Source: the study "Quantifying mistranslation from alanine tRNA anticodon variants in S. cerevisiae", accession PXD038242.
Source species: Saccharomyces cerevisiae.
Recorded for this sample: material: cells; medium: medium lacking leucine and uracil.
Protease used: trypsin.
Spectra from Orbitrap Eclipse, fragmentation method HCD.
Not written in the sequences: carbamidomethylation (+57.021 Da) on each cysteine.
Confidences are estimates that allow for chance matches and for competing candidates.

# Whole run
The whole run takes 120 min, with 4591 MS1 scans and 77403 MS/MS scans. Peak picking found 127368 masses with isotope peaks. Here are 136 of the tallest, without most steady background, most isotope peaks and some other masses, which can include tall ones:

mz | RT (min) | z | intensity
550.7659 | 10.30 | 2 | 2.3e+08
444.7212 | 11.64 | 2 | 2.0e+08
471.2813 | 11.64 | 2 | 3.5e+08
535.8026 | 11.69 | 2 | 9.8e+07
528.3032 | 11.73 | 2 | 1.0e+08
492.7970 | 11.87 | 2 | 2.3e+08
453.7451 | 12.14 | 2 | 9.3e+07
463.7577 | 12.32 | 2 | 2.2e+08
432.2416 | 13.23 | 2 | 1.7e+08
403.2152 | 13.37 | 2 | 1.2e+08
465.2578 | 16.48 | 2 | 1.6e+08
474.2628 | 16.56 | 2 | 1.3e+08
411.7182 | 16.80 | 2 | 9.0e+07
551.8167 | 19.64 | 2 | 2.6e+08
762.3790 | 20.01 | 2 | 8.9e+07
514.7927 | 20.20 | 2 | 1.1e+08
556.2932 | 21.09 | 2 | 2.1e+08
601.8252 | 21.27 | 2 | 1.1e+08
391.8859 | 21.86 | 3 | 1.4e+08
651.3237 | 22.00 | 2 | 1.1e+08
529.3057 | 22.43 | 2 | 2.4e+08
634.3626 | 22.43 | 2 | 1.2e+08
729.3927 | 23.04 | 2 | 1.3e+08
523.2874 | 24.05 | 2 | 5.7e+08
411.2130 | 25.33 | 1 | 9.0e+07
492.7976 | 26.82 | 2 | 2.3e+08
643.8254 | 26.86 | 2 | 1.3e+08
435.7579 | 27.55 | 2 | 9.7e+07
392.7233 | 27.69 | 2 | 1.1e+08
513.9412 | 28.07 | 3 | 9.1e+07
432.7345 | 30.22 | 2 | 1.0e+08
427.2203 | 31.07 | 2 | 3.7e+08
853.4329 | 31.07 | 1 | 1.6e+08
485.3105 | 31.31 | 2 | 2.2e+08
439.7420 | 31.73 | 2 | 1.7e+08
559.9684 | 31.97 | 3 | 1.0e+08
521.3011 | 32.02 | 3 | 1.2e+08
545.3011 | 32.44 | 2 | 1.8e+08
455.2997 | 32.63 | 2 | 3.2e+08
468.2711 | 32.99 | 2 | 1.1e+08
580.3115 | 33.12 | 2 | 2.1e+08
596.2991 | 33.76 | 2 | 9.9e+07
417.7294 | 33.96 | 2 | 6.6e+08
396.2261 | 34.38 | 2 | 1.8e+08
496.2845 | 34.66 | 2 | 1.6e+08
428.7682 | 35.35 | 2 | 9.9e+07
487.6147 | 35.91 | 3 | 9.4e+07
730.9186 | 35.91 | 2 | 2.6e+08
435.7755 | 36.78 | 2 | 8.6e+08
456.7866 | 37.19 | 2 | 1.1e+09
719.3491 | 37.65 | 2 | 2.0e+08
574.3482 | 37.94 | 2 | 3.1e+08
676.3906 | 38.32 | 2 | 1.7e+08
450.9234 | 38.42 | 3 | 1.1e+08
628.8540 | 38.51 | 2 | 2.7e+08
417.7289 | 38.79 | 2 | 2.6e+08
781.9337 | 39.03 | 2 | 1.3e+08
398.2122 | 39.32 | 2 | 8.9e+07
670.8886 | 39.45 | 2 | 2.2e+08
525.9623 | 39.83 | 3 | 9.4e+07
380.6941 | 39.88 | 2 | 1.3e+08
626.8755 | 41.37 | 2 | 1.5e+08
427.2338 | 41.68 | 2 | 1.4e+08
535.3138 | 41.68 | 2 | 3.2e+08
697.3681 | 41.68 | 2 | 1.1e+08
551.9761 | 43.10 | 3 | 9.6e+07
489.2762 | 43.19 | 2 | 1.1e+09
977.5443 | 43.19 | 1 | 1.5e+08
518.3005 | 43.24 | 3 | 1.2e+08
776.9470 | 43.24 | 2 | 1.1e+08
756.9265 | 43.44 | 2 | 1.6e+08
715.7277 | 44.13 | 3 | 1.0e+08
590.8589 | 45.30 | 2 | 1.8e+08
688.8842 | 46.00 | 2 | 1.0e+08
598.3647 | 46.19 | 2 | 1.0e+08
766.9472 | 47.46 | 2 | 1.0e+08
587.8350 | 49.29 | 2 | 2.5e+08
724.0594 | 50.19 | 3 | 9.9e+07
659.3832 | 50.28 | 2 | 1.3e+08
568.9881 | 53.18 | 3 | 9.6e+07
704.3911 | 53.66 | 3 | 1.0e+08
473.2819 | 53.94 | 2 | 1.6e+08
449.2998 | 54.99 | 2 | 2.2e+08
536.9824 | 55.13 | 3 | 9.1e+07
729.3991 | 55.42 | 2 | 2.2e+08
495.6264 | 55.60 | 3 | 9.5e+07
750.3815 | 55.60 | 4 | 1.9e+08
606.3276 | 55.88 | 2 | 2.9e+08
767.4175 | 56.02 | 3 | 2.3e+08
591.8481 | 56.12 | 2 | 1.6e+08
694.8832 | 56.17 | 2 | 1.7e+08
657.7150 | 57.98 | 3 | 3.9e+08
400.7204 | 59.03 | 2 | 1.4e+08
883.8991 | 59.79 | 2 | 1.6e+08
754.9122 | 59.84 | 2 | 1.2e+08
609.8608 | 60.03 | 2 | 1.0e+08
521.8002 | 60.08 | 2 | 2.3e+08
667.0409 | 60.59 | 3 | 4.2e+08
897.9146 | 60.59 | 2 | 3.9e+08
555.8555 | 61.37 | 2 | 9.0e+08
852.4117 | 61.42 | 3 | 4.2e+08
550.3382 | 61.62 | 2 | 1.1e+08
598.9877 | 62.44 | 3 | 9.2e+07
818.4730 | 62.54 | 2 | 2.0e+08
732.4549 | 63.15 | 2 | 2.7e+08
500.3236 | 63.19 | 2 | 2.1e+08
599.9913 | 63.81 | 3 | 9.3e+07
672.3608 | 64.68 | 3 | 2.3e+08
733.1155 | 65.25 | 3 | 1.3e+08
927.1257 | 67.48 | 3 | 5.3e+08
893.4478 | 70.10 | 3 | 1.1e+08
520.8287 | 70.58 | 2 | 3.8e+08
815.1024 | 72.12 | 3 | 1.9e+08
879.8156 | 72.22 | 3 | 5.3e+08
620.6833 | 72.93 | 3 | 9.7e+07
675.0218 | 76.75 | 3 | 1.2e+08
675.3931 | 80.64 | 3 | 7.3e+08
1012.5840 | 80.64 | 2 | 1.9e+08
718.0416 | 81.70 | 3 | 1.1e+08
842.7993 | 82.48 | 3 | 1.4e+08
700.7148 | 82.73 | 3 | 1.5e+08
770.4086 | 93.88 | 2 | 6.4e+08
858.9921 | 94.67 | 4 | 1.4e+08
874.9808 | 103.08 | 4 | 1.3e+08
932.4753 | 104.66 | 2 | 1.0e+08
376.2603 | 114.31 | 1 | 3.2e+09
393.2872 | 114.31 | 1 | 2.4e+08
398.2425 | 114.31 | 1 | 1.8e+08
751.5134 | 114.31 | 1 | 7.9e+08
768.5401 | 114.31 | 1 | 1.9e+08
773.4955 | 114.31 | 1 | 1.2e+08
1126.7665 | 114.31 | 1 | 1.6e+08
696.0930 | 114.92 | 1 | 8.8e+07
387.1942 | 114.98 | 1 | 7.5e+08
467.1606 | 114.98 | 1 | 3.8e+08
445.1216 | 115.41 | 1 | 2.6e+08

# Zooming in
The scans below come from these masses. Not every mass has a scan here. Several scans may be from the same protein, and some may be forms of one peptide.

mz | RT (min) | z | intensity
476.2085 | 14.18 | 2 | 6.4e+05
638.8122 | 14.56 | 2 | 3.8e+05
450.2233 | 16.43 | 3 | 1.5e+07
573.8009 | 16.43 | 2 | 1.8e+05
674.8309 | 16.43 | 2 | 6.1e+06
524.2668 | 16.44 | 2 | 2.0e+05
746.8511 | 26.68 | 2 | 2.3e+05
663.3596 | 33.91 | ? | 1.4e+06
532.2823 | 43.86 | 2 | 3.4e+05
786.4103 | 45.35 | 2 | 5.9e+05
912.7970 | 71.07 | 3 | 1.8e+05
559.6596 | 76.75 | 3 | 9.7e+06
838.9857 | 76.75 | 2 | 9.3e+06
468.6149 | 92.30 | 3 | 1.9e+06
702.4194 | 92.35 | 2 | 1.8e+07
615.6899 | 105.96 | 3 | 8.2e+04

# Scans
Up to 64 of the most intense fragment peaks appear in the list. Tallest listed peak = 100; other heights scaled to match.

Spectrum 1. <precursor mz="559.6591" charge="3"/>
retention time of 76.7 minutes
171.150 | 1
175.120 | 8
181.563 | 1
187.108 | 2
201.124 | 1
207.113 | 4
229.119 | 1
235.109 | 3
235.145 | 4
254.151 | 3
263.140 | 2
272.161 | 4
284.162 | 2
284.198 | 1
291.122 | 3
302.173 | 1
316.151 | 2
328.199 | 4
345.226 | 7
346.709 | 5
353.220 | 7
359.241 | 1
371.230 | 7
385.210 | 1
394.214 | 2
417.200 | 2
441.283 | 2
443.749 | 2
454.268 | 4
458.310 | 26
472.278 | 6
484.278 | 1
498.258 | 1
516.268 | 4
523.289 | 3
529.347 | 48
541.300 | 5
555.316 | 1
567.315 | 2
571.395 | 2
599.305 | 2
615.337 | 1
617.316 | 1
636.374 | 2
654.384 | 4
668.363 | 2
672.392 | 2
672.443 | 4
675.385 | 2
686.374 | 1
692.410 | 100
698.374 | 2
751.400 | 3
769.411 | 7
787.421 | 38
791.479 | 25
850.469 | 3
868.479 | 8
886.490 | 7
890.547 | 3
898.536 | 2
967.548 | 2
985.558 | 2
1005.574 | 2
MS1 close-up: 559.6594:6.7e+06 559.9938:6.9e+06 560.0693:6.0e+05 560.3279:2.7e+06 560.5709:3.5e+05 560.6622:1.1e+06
Assignment: K(+42.01)TVTSLDVVYALK(+42.01)R [moderate]; else (+42.01)-KTVTSLDVVYALK(+42.01)R [very weak]
These differ only in where the modification sits.
From: Histone H4 (HHF1, P02309), if the peptide is right
Peak annotations for the leading candidate: 175.120: y1 +R, 345.226: y2 +K(+42.01), 458.310: y3 +L, 529.347: y4 +A, 692.410: y5 +Y, 346.709: y5^2, 791.479: y6 +V, 890.547: y7 +V, 1005.574: y8 +D, 272.161: b2 +K(+42.01)T, 371.230: b3 +V, 472.278: b4 +T, 672.392: b6 +SL, 787.421: b7 +D, 394.214: b7^2, 886.490: b8 +V, 443.749: b8^2, 985.558: b9 +V, 328.199: y2-NH3, 441.283: y3-NH3, 675.385: y5-NH3, 254.151: b2-H2O, 353.220: b3-H2O, 454.268: b4-H2O, 541.300: b5-H2O, 654.384: b6-H2O, 769.411: b7-H2O, 385.210: b7-H2O^2, 868.479: b8-H2O, 967.548: b9-H2O, 484.278: b9-H2O^2, 201.124: internal-TV, 207.113: internal-YA-CO, 229.119: internal-LD, 235.109: internal-YA, 235.145: internal-VY-CO, 263.140: internal-VY, 284.162: internal-TVT-H2O, 284.198: internal-LK(+42.01), 302.173: internal-TVT, 316.151: internal-SLD, 417.200: internal-TSLD

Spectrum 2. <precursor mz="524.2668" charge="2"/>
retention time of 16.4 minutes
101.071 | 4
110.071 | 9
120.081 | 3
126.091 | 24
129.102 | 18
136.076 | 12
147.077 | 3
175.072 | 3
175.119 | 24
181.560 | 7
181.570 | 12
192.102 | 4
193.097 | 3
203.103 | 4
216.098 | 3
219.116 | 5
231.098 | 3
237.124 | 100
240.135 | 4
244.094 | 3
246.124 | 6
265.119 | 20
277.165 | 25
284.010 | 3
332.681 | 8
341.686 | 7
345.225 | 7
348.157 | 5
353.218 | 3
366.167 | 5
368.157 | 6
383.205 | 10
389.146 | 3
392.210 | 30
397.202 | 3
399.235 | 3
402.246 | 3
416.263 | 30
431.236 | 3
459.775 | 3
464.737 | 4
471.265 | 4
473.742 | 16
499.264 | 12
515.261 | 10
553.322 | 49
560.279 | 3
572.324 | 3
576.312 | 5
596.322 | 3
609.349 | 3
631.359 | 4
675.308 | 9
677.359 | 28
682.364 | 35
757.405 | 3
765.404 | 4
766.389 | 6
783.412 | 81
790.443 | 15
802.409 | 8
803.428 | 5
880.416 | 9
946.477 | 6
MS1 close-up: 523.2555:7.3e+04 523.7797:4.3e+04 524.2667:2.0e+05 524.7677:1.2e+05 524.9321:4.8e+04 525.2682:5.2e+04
Assignment: TYTEHAK(+42.01)R [very strong]
From: Histone H4 (HHF1, P02309)
Peak annotations: 175.119: y1 +R, 345.225: y2 +K(+42.01), 416.263: y3 +A, 553.322: y4 +H, 277.165: y4^2, 682.364: y5 +E, 341.686: y5^2, 783.412: y6 +T, 392.210: y6^2, 946.477: y7 +Y, 473.742: y7^2, 265.119: b2 +TY, 366.167: b3 +T, 399.235: y3-NH3, 332.681: y5-H2O^2, 765.404: y6-H2O, 766.389: y6-NH3, 383.205: y6-H2O^2, 464.737: y7-H2O^2, 348.157: b3-H2O, 237.124: a2, 515.261: precursor-H2O^2, 203.103: internal-TE-CO, 231.098: internal-TE, 368.157: internal-TEH, 110.071: H immonium, 126.091: K(ac)-NH3 immonium, 136.076: Y immonium

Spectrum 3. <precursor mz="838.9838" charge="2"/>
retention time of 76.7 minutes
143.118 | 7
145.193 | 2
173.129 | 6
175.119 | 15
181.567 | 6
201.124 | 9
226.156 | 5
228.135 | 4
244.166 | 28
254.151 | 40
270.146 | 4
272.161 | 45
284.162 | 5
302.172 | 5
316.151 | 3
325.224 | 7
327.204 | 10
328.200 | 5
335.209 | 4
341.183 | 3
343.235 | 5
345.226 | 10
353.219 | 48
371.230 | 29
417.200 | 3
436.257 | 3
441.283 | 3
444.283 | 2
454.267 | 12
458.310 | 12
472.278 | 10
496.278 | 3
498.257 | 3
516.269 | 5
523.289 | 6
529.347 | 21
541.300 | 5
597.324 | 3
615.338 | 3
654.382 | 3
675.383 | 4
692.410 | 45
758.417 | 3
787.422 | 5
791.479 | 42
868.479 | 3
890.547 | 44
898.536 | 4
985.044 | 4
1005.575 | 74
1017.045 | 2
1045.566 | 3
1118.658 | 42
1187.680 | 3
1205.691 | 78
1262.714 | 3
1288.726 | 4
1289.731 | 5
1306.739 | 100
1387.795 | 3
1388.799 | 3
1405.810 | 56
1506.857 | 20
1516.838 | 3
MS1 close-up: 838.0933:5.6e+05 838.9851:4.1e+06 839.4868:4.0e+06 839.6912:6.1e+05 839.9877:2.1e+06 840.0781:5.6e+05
Assignment: K(+42.01)TVTSLDVVYALK(+42.01)R [strong]
From: Histone H4 (HHF1, P02309)
Peak annotations: 175.119: y1 +R, 345.226: y2 +K(+42.01), 458.310: y3 +L, 529.347: y4 +A, 692.410: y5 +Y, 791.479: y6 +V, 890.547: y7 +V, 1005.575: y8 +D, 1118.658: y9 +L, 1205.691: y10 +S, 1306.739: y11 +T, 1405.810: y12 +V, 1506.857: y13 +T, 272.161: b2 +K(+42.01)T, 371.230: b3 +V, 472.278: b4 +T, 787.422: b7 +SLD, 328.200: y2-NH3, 441.283: y3-NH3, 675.383: y5-NH3, 1187.680: y10-H2O, 1288.726: y11-H2O, 1387.795: y12-H2O, 254.151: b2-H2O, 353.219: b3-H2O, 454.267: b4-H2O, 541.300: b5-H2O, 654.382: b6-H2O, 868.479: b8-H2O, 143.118: a1, 244.166: a2, 343.235: a3, 444.283: a4, 173.129: internal-TV-CO, 201.124: internal-TV, 284.162: internal-TVT-H2O, 302.172: internal-TVT, 316.151: internal-SLD, 417.200: internal-TSLD, 1289.731: y11-H2O isotope, 1388.799: y12-H2O isotope

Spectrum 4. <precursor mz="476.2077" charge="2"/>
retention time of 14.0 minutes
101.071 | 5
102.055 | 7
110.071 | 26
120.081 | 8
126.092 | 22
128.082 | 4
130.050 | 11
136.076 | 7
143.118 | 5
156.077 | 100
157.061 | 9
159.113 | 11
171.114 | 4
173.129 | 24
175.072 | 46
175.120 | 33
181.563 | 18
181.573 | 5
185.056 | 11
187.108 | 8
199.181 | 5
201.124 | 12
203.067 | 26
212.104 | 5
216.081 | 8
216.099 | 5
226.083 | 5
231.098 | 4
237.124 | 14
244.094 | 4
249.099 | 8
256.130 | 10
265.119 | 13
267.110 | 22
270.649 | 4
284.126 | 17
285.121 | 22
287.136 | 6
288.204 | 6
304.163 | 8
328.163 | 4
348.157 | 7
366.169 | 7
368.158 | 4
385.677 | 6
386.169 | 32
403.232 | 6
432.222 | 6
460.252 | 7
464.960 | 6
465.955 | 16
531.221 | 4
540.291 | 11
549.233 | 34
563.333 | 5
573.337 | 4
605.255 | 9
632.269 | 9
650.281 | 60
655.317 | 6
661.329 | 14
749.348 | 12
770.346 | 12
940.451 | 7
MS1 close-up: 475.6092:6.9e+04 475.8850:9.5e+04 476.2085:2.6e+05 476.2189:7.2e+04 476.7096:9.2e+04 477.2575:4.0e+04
Assignment: DSVTYTEH [very strong]
From: Histone H4 (HHF1, P02309)
Peak annotations: 156.077: y1 +H, 285.121: y2 +E, 386.169: y3 +T, 549.233: y4 +Y, 650.281: y5 +T, 749.348: y6 +V, 203.067: b2 +DS, 267.110: y2-H2O, 368.158: y3-H2O, 531.221: y4-H2O, 632.269: y5-H2O, 366.169: y6-H2O^2, 185.056: b2-H2O, 284.126: b3-H2O, 175.072: a2, 159.113: internal-SV-CO, 173.129: internal-VT-CO, 187.108: internal-SV, 201.124: internal-VT, 231.098: internal-TE, 237.124: internal-TY-CO, 265.119: internal-TY, 102.055: E immonium, 110.071: H immonium, 136.076: Y immonium

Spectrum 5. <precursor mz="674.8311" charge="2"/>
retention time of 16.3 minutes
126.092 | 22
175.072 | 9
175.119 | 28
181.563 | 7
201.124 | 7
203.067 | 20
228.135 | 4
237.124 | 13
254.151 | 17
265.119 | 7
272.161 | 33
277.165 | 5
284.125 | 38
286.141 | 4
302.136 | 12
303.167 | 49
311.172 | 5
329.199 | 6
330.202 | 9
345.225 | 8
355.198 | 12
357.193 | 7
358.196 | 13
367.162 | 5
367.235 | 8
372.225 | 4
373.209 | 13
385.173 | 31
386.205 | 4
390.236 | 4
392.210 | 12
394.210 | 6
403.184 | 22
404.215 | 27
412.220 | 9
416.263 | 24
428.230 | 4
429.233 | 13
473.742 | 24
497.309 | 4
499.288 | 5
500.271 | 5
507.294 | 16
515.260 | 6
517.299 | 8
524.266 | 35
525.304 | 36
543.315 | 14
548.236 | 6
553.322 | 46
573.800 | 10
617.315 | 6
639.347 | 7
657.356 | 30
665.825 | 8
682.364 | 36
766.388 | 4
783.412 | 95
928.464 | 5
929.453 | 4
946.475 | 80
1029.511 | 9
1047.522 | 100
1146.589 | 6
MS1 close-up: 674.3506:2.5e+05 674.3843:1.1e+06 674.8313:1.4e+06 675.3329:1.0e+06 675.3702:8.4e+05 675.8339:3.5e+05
Relative to scan 2, the neutral mass is about 301.13 Da heavier. Recurring here: that scan's y2, y3, y4, y5, y6, y6^2, y7 and y7^2.
Assignment: DSVTYTEHAK(+42.01)R [very strong]
From: Histone H4 (HHF1, P02309)
Peak annotations: 175.119: y1 +R, 345.225: y2 +K(+42.01), 416.263: y3 +A, 553.322: y4 +H, 682.364: y5 +E, 783.412: y6 +T, 392.210: y6^2, 946.475: y7 +Y, 473.742: y7^2, 1047.522: y8 +T, 524.266: y8^2, 1146.589: y9 +V, 573.800: y9^2, 617.315: y10^2 +S, 203.067: b2 +DS, 302.136: b3 +V, 403.184: b4 +T, 766.388: y6-NH3, 928.464: y7-H2O, 929.453: y7-NH3, 1029.511: y8-H2O, 515.260: y8-H2O^2, 284.125: b3-H2O, 385.173: b4-H2O, 548.236: b5-H2O, 175.072: a2, 665.825: precursor-H2O^2, 201.124: internal-VT, 237.124: internal-TY-CO, 265.119: internal-TY, 126.092: K(ac)-NH3 immonium

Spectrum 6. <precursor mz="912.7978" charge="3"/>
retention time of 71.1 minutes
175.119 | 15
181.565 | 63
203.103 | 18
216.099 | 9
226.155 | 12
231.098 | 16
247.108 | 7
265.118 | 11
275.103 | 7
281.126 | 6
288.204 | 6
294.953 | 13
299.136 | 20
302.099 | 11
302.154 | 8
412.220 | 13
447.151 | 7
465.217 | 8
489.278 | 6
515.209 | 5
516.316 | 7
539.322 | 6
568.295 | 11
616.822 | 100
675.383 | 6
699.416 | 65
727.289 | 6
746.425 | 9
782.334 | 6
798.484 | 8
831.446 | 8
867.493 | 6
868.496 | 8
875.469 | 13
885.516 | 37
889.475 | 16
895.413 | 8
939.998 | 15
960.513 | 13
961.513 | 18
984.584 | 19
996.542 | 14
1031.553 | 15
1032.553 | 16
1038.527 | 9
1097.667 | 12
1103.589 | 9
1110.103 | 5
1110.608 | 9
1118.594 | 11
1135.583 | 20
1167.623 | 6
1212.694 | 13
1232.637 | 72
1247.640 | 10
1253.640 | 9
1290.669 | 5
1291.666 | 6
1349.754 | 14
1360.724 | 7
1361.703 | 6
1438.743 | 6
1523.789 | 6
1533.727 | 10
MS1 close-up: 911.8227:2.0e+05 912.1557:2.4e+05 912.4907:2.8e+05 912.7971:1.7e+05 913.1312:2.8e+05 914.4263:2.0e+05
Assignment: TEGDDGK(+42.01)IEVDSVHDLVSVPLSGK(+42.01)R [strong]
From: Cell division control protein 25 (CDC25, P04821)
Peak annotations: 175.119: y1 +R, 489.278: y4 +SGK(+42.01), 699.416: y6 +PL, 798.484: y7 +V, 885.516: y8 +S, 984.584: y9 +V, 1097.667: y10 +L, 1212.694: y11 +D, 1349.754: y12 +H, 675.383: y12^2, 939.998: y17^2, 996.542: y18^2 +I, 1110.103: y20^2 +GK(+42.01), 1167.623: y21^2 +D, 1253.640: y23^2 +GD, 231.098: b2 +TE, 868.496: y8-NH3, 727.289: b7-H2O, 203.103: a2, 302.099: internal-EGD, 1110.608: y20^2 isotope

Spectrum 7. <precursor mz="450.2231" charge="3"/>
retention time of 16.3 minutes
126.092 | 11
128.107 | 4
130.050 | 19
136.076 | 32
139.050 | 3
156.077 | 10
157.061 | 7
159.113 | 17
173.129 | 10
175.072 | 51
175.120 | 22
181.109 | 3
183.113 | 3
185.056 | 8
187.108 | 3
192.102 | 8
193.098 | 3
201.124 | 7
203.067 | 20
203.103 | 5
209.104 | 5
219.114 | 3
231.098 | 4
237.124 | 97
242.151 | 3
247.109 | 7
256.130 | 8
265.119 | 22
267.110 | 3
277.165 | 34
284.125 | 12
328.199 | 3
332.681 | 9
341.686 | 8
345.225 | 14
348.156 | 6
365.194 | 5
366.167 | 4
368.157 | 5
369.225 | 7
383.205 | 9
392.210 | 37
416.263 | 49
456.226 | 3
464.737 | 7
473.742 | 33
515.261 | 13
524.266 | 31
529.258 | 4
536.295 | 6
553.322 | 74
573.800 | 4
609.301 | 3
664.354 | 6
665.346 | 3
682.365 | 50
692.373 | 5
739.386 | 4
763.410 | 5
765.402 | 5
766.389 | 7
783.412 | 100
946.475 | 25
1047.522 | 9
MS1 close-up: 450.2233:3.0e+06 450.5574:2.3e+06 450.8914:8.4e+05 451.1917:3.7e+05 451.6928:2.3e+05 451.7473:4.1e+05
Same neutral mass as scan 5, at another charge and at about the same time. Shared peaks include that scan's y5, y6, y6^2, y7, y7^2, y8, y8^2 and y9^2.
Assignment: DSVTYTEHAK(+42.01)R [very strong]
From: Histone H4 (HHF1, P02309)
Peak annotations: 175.120: y1 +R, 345.225: y2 +K(+42.01), 416.263: y3 +A, 553.322: y4 +H, 277.165: y4^2, 682.365: y5 +E, 341.686: y5^2, 783.412: y6 +T, 392.210: y6^2, 946.475: y7 +Y, 473.742: y7^2, 1047.522: y8 +T, 524.266: y8^2, 573.800: y9^2 +V, 203.067: b2 +DS, 328.199: y2-NH3, 536.295: y4-NH3, 664.354: y5-H2O, 332.681: y5-H2O^2, 765.402: y6-H2O, 766.389: y6-NH3, 383.205: y6-H2O^2, 464.737: y7-H2O^2, 515.261: y8-H2O^2, 185.056: b2-H2O, 284.125: b3-H2O, 175.072: a2, 159.113: internal-SV-CO, 173.129: internal-VT-CO, 181.109: internal-HA-CO, 183.113: internal-VT-H2O, 187.108: internal-SV, 201.124: internal-VT, 203.103: internal-TE-CO, 209.104: internal-HA, 231.098: internal-TE, 237.124: internal-TY-CO, 242.151: internal-AK(+42.01), 247.109: internal-TY-H2O, 265.119: internal-TY, 267.110: internal-EH, 348.156: internal-TYT-H2O, 366.167: internal-TYT, 368.157: internal-TEH, 126.092: K(ac)-NH3 immonium, 136.076: Y immonium

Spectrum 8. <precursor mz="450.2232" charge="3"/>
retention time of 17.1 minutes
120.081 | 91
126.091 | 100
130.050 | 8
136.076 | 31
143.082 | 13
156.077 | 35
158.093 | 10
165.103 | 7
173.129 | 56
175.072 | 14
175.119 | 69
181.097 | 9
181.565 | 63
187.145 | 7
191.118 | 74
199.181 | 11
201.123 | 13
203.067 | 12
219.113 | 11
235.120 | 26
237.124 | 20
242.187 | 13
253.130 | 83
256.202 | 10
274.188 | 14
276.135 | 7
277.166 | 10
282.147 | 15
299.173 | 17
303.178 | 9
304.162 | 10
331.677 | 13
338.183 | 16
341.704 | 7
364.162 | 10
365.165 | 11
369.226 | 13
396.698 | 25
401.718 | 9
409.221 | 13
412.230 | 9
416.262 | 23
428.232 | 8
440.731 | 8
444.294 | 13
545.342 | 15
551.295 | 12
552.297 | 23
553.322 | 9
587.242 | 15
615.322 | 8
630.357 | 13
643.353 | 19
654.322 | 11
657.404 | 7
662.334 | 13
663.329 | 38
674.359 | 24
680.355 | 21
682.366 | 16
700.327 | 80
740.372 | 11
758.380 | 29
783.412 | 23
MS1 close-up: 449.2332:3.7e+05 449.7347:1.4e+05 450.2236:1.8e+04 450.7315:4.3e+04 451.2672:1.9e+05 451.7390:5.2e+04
The same neutral mass as scan 5, in a different charge state. Recurring here: that scan's b2, y1, y3, y4, y5 and y6.
Assignment: DSVTYTEHAK(+42.01)R [very strong]
From: Histone H4 (HHF1, P02309)
Peak annotations: 175.119: y1 +R, 416.262: y3 +AK(+42.01), 553.322: y4 +H, 277.166: y4^2, 682.366: y5 +E, 783.412: y6 +T, 203.067: b2 +DS, 158.093: y1-NH3, 175.072: a2, 126.091: K(ac)-NH3 immonium, 136.076: Y immonium

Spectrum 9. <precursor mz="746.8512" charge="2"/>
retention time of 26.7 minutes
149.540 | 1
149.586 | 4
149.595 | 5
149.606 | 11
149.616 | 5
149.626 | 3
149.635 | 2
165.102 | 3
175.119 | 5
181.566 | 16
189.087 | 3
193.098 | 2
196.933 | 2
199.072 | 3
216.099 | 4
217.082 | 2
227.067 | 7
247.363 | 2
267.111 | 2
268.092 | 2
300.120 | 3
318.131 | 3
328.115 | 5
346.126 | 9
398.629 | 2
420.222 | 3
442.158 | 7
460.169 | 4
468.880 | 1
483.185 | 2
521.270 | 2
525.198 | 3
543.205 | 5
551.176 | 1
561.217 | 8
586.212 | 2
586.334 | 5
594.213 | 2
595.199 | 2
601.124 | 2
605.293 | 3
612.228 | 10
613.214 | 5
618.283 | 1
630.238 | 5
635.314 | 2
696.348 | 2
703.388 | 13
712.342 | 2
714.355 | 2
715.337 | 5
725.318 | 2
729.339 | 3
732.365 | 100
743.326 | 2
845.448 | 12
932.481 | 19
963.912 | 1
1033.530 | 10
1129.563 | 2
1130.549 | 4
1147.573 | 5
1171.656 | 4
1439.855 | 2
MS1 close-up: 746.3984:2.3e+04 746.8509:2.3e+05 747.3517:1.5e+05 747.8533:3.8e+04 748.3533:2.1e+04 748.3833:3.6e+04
Assignment: (+42.01)-SDTNTSIPNTSSAR [very strong]
From: Cell division control protein 25 (CDC25, P04821)
Peak annotations: 175.119: y1 +R, 420.222: y4 +SSA, 521.270: y5 +T, 635.314: y6 +N, 732.365: y7 +P, 845.448: y8 +I, 932.481: y9 +S, 1033.530: y10 +T, 1147.573: y11 +N, 346.126: b3 +(+42.01)-SDT, 460.169: b4 +N, 561.217: b5 +T, 618.283: y6-NH3, 714.355: y7-H2O, 715.337: y7-NH3, 1129.563: y11-H2O, 1130.549: y11-NH3, 227.067: b2-H2O, 328.115: b3-H2O, 442.158: b4-H2O, 543.205: b5-H2O, 630.238: b6-H2O, 743.326: b7-H2O, 217.082: a2, 318.131: a3, 189.087: internal-TS, 216.099: internal-TN

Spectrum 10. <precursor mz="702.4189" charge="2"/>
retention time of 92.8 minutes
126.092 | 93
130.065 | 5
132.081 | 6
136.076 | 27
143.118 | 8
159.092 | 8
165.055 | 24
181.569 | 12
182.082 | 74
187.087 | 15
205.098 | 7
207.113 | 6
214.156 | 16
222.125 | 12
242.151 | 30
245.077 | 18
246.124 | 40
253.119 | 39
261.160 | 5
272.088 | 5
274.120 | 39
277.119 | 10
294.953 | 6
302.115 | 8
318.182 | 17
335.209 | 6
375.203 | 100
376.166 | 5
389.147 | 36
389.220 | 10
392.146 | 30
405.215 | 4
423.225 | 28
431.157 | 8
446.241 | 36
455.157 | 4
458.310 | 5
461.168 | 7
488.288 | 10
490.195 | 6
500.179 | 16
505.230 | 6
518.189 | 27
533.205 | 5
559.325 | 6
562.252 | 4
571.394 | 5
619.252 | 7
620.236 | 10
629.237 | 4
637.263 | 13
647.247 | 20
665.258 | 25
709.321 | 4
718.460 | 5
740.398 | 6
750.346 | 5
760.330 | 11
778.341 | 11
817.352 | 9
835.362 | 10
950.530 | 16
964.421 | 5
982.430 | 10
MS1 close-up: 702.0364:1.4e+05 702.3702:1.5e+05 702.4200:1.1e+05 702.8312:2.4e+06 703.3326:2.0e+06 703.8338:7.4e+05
Assignment: AVLK(+42.01)SFLESVIR [weak]
From: Histone H4 (HHF1, P02309), if the peptide is right
Peak annotations: 950.530: y8, 143.118: a2, 126.092: K(ac)-NH3 immonium

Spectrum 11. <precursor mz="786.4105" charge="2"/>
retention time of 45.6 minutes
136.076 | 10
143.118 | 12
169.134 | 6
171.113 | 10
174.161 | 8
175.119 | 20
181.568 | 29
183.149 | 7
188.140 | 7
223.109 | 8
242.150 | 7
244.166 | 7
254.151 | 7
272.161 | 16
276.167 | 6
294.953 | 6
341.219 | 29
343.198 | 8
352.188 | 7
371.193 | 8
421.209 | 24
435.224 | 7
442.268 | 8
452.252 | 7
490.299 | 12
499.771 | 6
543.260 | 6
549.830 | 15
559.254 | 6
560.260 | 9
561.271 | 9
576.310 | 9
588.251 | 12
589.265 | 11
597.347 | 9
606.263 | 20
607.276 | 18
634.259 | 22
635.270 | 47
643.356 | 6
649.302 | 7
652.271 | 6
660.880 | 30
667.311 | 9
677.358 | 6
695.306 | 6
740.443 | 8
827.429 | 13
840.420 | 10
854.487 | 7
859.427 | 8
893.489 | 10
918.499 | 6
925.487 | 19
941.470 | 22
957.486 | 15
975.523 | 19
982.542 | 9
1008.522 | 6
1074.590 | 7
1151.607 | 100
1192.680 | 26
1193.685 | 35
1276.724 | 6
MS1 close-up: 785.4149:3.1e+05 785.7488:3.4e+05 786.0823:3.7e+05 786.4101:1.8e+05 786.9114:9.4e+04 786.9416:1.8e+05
Assignment: SYK(+42.01)PITYTSSNLR [strong]
From: Heme-responsive zinc finger transcription factor HAP1 (HAP1, P0CE41)
Peak annotations: 175.119: y1 +R, 576.310: y5, 677.358: y6 +T, 840.420: y7 +Y, 941.470: y8 +T, 1151.607: y10 +PI, 421.209: b3 +SYK(+42.01), 223.109: a2, 136.076: Y immonium, 143.118: K(ac) immonium

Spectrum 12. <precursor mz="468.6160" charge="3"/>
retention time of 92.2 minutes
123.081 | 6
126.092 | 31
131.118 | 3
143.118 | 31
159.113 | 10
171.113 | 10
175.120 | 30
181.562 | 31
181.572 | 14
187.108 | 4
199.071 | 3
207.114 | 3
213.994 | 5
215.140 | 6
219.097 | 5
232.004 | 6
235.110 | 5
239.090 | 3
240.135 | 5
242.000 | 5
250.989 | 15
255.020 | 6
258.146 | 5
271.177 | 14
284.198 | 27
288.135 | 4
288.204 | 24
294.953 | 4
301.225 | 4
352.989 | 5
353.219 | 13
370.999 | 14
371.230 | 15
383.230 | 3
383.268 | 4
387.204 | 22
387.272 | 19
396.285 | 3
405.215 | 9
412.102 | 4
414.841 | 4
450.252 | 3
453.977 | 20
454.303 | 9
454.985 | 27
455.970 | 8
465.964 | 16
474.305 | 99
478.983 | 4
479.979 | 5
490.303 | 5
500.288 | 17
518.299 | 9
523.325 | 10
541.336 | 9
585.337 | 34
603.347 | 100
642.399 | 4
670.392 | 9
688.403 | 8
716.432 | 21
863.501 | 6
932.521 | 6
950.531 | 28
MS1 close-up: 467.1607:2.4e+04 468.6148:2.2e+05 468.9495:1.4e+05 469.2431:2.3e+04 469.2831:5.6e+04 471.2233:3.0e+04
Assignment: AVLK(+42.01)SFLESVIR [very strong]
From: Histone H4 (HHF1, P02309)
Peak annotations: 175.120: y1 +R, 288.204: y2 +I, 387.272: y3 +V, 474.305: y4 +S, 603.347: y5 +E, 716.432: y6 +L, 863.501: y7 +F, 950.531: y8 +S, 171.113: b2 +AV, 284.198: b3 +L, 454.303: b4 +K(+42.01), 541.336: b5 +S, 688.403: b6 +F, 271.177: y2-NH3, 585.337: y5-H2O, 932.521: y8-H2O, 523.325: b5-H2O, 670.392: b6-H2O, 143.118: a2, 159.113: internal-SV-CO, 187.108: internal-SV, 207.114: internal-SF-CO, 235.110: internal-SF, 240.135: internal-K(+42.01)S-H2O, 258.146: internal-K(+42.01)S, 353.219: internal-LK(+42.01)S-H2O, 371.230: internal-LK(+42.01)S, 383.268: internal-VLK(+42.01), 387.204: internal-K(+42.01)SF-H2O, 405.215: internal-K(+42.01)SF, 518.299: internal-LK(+42.01)SF, 126.092: K(ac)-NH3 immonium

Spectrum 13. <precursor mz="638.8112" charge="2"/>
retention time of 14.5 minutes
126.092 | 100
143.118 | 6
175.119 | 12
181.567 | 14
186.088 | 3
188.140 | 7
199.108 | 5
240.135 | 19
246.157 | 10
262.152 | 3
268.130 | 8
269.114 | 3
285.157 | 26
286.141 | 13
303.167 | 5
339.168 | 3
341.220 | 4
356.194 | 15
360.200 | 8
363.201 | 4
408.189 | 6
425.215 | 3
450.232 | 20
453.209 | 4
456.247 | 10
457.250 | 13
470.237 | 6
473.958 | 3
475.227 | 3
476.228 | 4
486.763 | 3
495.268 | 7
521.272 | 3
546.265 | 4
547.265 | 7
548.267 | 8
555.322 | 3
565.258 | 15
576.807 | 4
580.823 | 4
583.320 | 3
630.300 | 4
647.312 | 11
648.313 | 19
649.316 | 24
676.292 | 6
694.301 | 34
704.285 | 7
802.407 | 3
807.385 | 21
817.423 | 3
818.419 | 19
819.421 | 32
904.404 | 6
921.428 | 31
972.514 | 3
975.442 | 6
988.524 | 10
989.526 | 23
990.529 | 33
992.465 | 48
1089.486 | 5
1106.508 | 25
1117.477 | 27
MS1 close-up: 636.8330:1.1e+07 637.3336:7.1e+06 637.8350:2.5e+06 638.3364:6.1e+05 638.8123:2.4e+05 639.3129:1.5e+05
Assignment: K(+42.01)NANIEDSSTR [very strong]
From: Cell division control protein 25 (CDC25, P04821)
Peak annotations: 175.119: y1 +R, 363.201: y3 +ST, 450.232: y4 +S, 565.258: y5 +D, 694.301: y6 +E, 807.385: y7 +I, 921.428: y8 +N, 992.465: y9 +A, 1106.508: y10 +N, 285.157: b2 +K(+42.01)N, 356.194: b3 +A, 470.237: b4 +N, 583.320: b5 +I, 676.292: y6-H2O, 904.404: y8-NH3, 975.442: y9-NH3, 1089.486: y10-NH3, 268.130: b2-NH3, 339.168: b3-NH3, 453.209: b4-NH3, 143.118: a1, 555.322: a5, 630.300: precursor-NH3^2, 126.092: K(ac)-NH3 immonium

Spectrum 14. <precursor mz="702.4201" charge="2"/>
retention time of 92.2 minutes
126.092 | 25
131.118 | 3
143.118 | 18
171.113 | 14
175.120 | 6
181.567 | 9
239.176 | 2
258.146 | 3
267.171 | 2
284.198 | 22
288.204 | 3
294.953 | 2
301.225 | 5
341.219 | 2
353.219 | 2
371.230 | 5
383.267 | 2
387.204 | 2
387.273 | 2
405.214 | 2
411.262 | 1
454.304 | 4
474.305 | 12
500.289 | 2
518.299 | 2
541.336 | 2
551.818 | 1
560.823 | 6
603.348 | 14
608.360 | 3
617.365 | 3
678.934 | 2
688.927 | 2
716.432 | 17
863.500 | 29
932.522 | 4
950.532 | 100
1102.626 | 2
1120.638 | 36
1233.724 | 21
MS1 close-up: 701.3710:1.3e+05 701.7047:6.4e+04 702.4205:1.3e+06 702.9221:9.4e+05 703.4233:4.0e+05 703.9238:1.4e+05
Same neutral mass as scan 12, in a different charge state and at about the same time. Recurring here: scan 12's y1, y2, y3, y4, y5, y6, y7 and y8.
Assignment: AVLK(+42.01)SFLESVIR [very strong]
From: Histone H4 (HHF1, P02309)
Peak annotations: 175.120: y1 +R, 288.204: y2 +I, 387.273: y3 +V, 474.305: y4 +S, 603.348: y5 +E, 716.432: y6 +L, 863.500: y7 +F, 950.532: y8 +S, 1120.638: y9 +K(+42.01), 560.823: y9^2, 1233.724: y10 +L, 617.365: y10^2, 171.113: b2 +AV, 284.198: b3 +L, 454.304: b4 +K(+42.01), 541.336: b5 +S, 932.522: y8-H2O, 1102.626: y9-H2O, 551.818: y9-H2O^2, 608.360: y10-H2O^2, 143.118: a2, 258.146: internal-K(+42.01)S, 353.219: internal-LK(+42.01)S-H2O, 371.230: internal-LK(+42.01)S, 383.267: internal-VLK(+42.01), 387.204: internal-K(+42.01)SF-H2O, 405.214: internal-K(+42.01)SF, 518.299: internal-LK(+42.01)SF, 126.092: K(ac)-NH3 immonium

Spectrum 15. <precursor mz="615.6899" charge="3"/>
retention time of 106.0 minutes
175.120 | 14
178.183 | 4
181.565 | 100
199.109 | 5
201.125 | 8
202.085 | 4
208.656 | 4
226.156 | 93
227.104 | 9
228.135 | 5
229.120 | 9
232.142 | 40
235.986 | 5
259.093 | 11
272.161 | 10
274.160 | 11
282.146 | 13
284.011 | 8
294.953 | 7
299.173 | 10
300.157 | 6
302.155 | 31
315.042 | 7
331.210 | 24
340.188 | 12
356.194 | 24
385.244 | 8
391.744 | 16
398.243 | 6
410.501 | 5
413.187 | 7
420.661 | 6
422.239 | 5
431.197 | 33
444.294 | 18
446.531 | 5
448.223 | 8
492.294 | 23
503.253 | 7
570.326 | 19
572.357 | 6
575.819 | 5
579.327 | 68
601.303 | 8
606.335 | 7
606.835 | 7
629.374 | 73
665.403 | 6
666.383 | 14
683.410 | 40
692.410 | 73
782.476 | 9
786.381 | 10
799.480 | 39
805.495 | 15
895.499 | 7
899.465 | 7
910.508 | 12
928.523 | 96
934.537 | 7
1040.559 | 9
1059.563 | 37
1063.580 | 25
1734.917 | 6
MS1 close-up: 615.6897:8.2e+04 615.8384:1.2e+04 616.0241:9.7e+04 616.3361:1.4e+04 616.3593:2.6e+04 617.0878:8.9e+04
Assignment: TK(+42.01)IANIVEEIISFK(+42.01)R [strong]
From: Cell division control protein 25 (CDC25, P04821)
Peak annotations: 175.120: y1 +R, 492.294: y3 +FK(+42.01), 579.327: y4 +S, 692.410: y5 +I, 805.495: y6 +I, 934.537: y7 +E, 1063.580: y8 +E, 272.161: b2 +TK(+42.01), 385.244: b3 +I, 570.326: b5 +AN, 683.410: b6 +I, 782.476: b7 +V, 391.744: b7^2, 1040.559: b9 +EE, 665.403: b6-H2O, 666.383: b6-NH3, 299.173: internal-IAN, 398.243: internal-ANIV

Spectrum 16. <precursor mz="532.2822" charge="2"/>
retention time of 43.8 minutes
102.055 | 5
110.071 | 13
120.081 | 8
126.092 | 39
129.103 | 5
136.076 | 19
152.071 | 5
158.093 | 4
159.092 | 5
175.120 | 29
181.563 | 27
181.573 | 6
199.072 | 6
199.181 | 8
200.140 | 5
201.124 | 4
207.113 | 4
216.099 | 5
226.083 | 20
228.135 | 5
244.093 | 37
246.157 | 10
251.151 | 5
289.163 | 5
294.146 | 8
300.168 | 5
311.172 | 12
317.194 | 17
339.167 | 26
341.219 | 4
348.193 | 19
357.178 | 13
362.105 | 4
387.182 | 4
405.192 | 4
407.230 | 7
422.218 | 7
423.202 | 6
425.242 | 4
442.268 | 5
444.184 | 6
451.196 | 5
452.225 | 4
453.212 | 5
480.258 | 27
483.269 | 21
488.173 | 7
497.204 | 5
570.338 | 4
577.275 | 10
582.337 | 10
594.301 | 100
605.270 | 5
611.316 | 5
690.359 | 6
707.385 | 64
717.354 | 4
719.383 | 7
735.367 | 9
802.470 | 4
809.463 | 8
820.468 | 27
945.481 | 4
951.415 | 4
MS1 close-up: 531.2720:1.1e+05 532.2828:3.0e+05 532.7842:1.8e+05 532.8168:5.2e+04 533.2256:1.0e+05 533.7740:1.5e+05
Assignment: ENLLNYAAR [very strong]
From: Cell division control protein 25 (CDC25, P04821) (or a close relative)
Peak annotations: 175.120: y1 +R, 246.157: y2 +A, 317.194: y3 +A, 480.258: y4 +Y, 594.301: y5 +N, 707.385: y6 +L, 820.468: y7 +L, 244.093: b2 +EN, 357.178: b3 +L, 158.093: y1-NH3, 300.168: y3-NH3, 577.275: y5-NH3, 690.359: y6-NH3, 226.083: b2-H2O, 339.167: b3-H2O, 102.055: a1, 216.099: a2, 200.140: internal-NL-CO, 228.135: internal-NL, 341.219: internal-NLL, 136.076: Y immonium

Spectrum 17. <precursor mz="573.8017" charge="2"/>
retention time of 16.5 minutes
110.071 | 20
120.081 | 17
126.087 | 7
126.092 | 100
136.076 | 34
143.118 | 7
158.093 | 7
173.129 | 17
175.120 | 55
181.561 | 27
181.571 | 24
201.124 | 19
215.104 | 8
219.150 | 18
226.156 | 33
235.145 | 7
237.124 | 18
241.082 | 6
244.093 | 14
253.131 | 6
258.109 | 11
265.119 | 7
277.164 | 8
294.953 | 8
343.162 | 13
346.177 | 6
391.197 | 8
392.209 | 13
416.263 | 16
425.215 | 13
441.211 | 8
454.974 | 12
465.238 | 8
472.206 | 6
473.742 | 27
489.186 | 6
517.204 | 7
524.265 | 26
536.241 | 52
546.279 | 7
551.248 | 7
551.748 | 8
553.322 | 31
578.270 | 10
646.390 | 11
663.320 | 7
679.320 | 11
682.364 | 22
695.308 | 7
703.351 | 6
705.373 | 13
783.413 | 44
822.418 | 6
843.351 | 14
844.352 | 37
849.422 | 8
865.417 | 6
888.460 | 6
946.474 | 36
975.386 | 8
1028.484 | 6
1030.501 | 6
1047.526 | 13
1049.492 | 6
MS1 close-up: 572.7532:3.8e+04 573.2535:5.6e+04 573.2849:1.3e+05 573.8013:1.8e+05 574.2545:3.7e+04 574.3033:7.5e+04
Relative to scan 2, the neutral mass is about 99.07 Da heavier. Recurring here: that scan's y3, y4, y4^2, y5, y6, y6^2, y7 and y7^2. Moved by the same mass: scan 2's b3 to 465.238 (b4 here).
Assignment: VTYTEHAK(+42.01)R [very strong]
From: Histone H4 (HHF1, P02309)
Peak annotations: 175.120: y1 +R, 416.263: y3 +AK(+42.01), 553.322: y4 +H, 277.164: y4^2, 682.364: y5 +E, 783.413: y6 +T, 392.209: y6^2, 946.474: y7 +Y, 473.742: y7^2, 1047.526: y8 +T, 524.265: y8^2, 201.124: b2 +VT, 465.238: b4 +YT, 158.093: y1-NH3, 1030.501: y8-NH3, 346.177: b3-H2O, 173.129: a2, 110.071: H immonium, 126.092: K(ac)-NH3 immonium, 136.076: Y immonium, 143.118: K(ac) immonium

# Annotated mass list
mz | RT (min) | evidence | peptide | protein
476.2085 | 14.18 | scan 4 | DSVTYTEH | HHF1
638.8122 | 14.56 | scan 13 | K(+42.01)NANIEDSSTR | CDC25
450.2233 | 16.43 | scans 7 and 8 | DSVTYTEHAK(+42.01)R | HHF1
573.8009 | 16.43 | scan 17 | VTYTEHAK(+42.01)R | HHF1
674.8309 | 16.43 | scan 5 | DSVTYTEHAK(+42.01)R | HHF1
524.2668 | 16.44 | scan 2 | TYTEHAK(+42.01)R | HHF1
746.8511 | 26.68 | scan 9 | (+42.01)-SDTNTSIPNTSSAR | CDC25
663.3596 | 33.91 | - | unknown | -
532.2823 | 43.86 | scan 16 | ENLLNYAAR | CDC25 (or a close relative)
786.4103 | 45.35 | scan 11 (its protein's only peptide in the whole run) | SYK(+42.01)PITYTSSNLR | HAP1 (rests on one peptide)
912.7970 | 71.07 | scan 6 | TEGDDGK(+42.01)IEVDSVHDLVSVPLSGK(+42.01)R | CDC25
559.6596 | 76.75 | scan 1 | K(+42.01)TVTSLDVVYALK(+42.01)R (uncertain) | HHF1, if the peptide is right
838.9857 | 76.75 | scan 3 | K(+42.01)TVTSLDVVYALK(+42.01)R | HHF1
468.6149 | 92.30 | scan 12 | AVLK(+42.01)SFLESVIR | HHF1
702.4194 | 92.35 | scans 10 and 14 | AVLK(+42.01)SFLESVIR | HHF1
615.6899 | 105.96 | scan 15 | TK(+42.01)IANIVEEIISFK(+42.01)R | CDC25

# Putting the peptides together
- Scans 2, 3, 4, 5, 7, 8, 12, 14 and 17: 6 peptides of Histone H4 (HHF1, P02309). These scans cover residues 57-93 of its 103 residues. Scans 1 and 10 may belong here too.
- Scans 6, 9, 13, 15 and 16: 5 peptides of Cell division control protein 25 (CDC25, P04821). These scans cover residues 2-15, 357-367, 569-593, 1034-1042 and 1490-1504 of its 1589 residues. 1 of the peptides could also come from a close relative.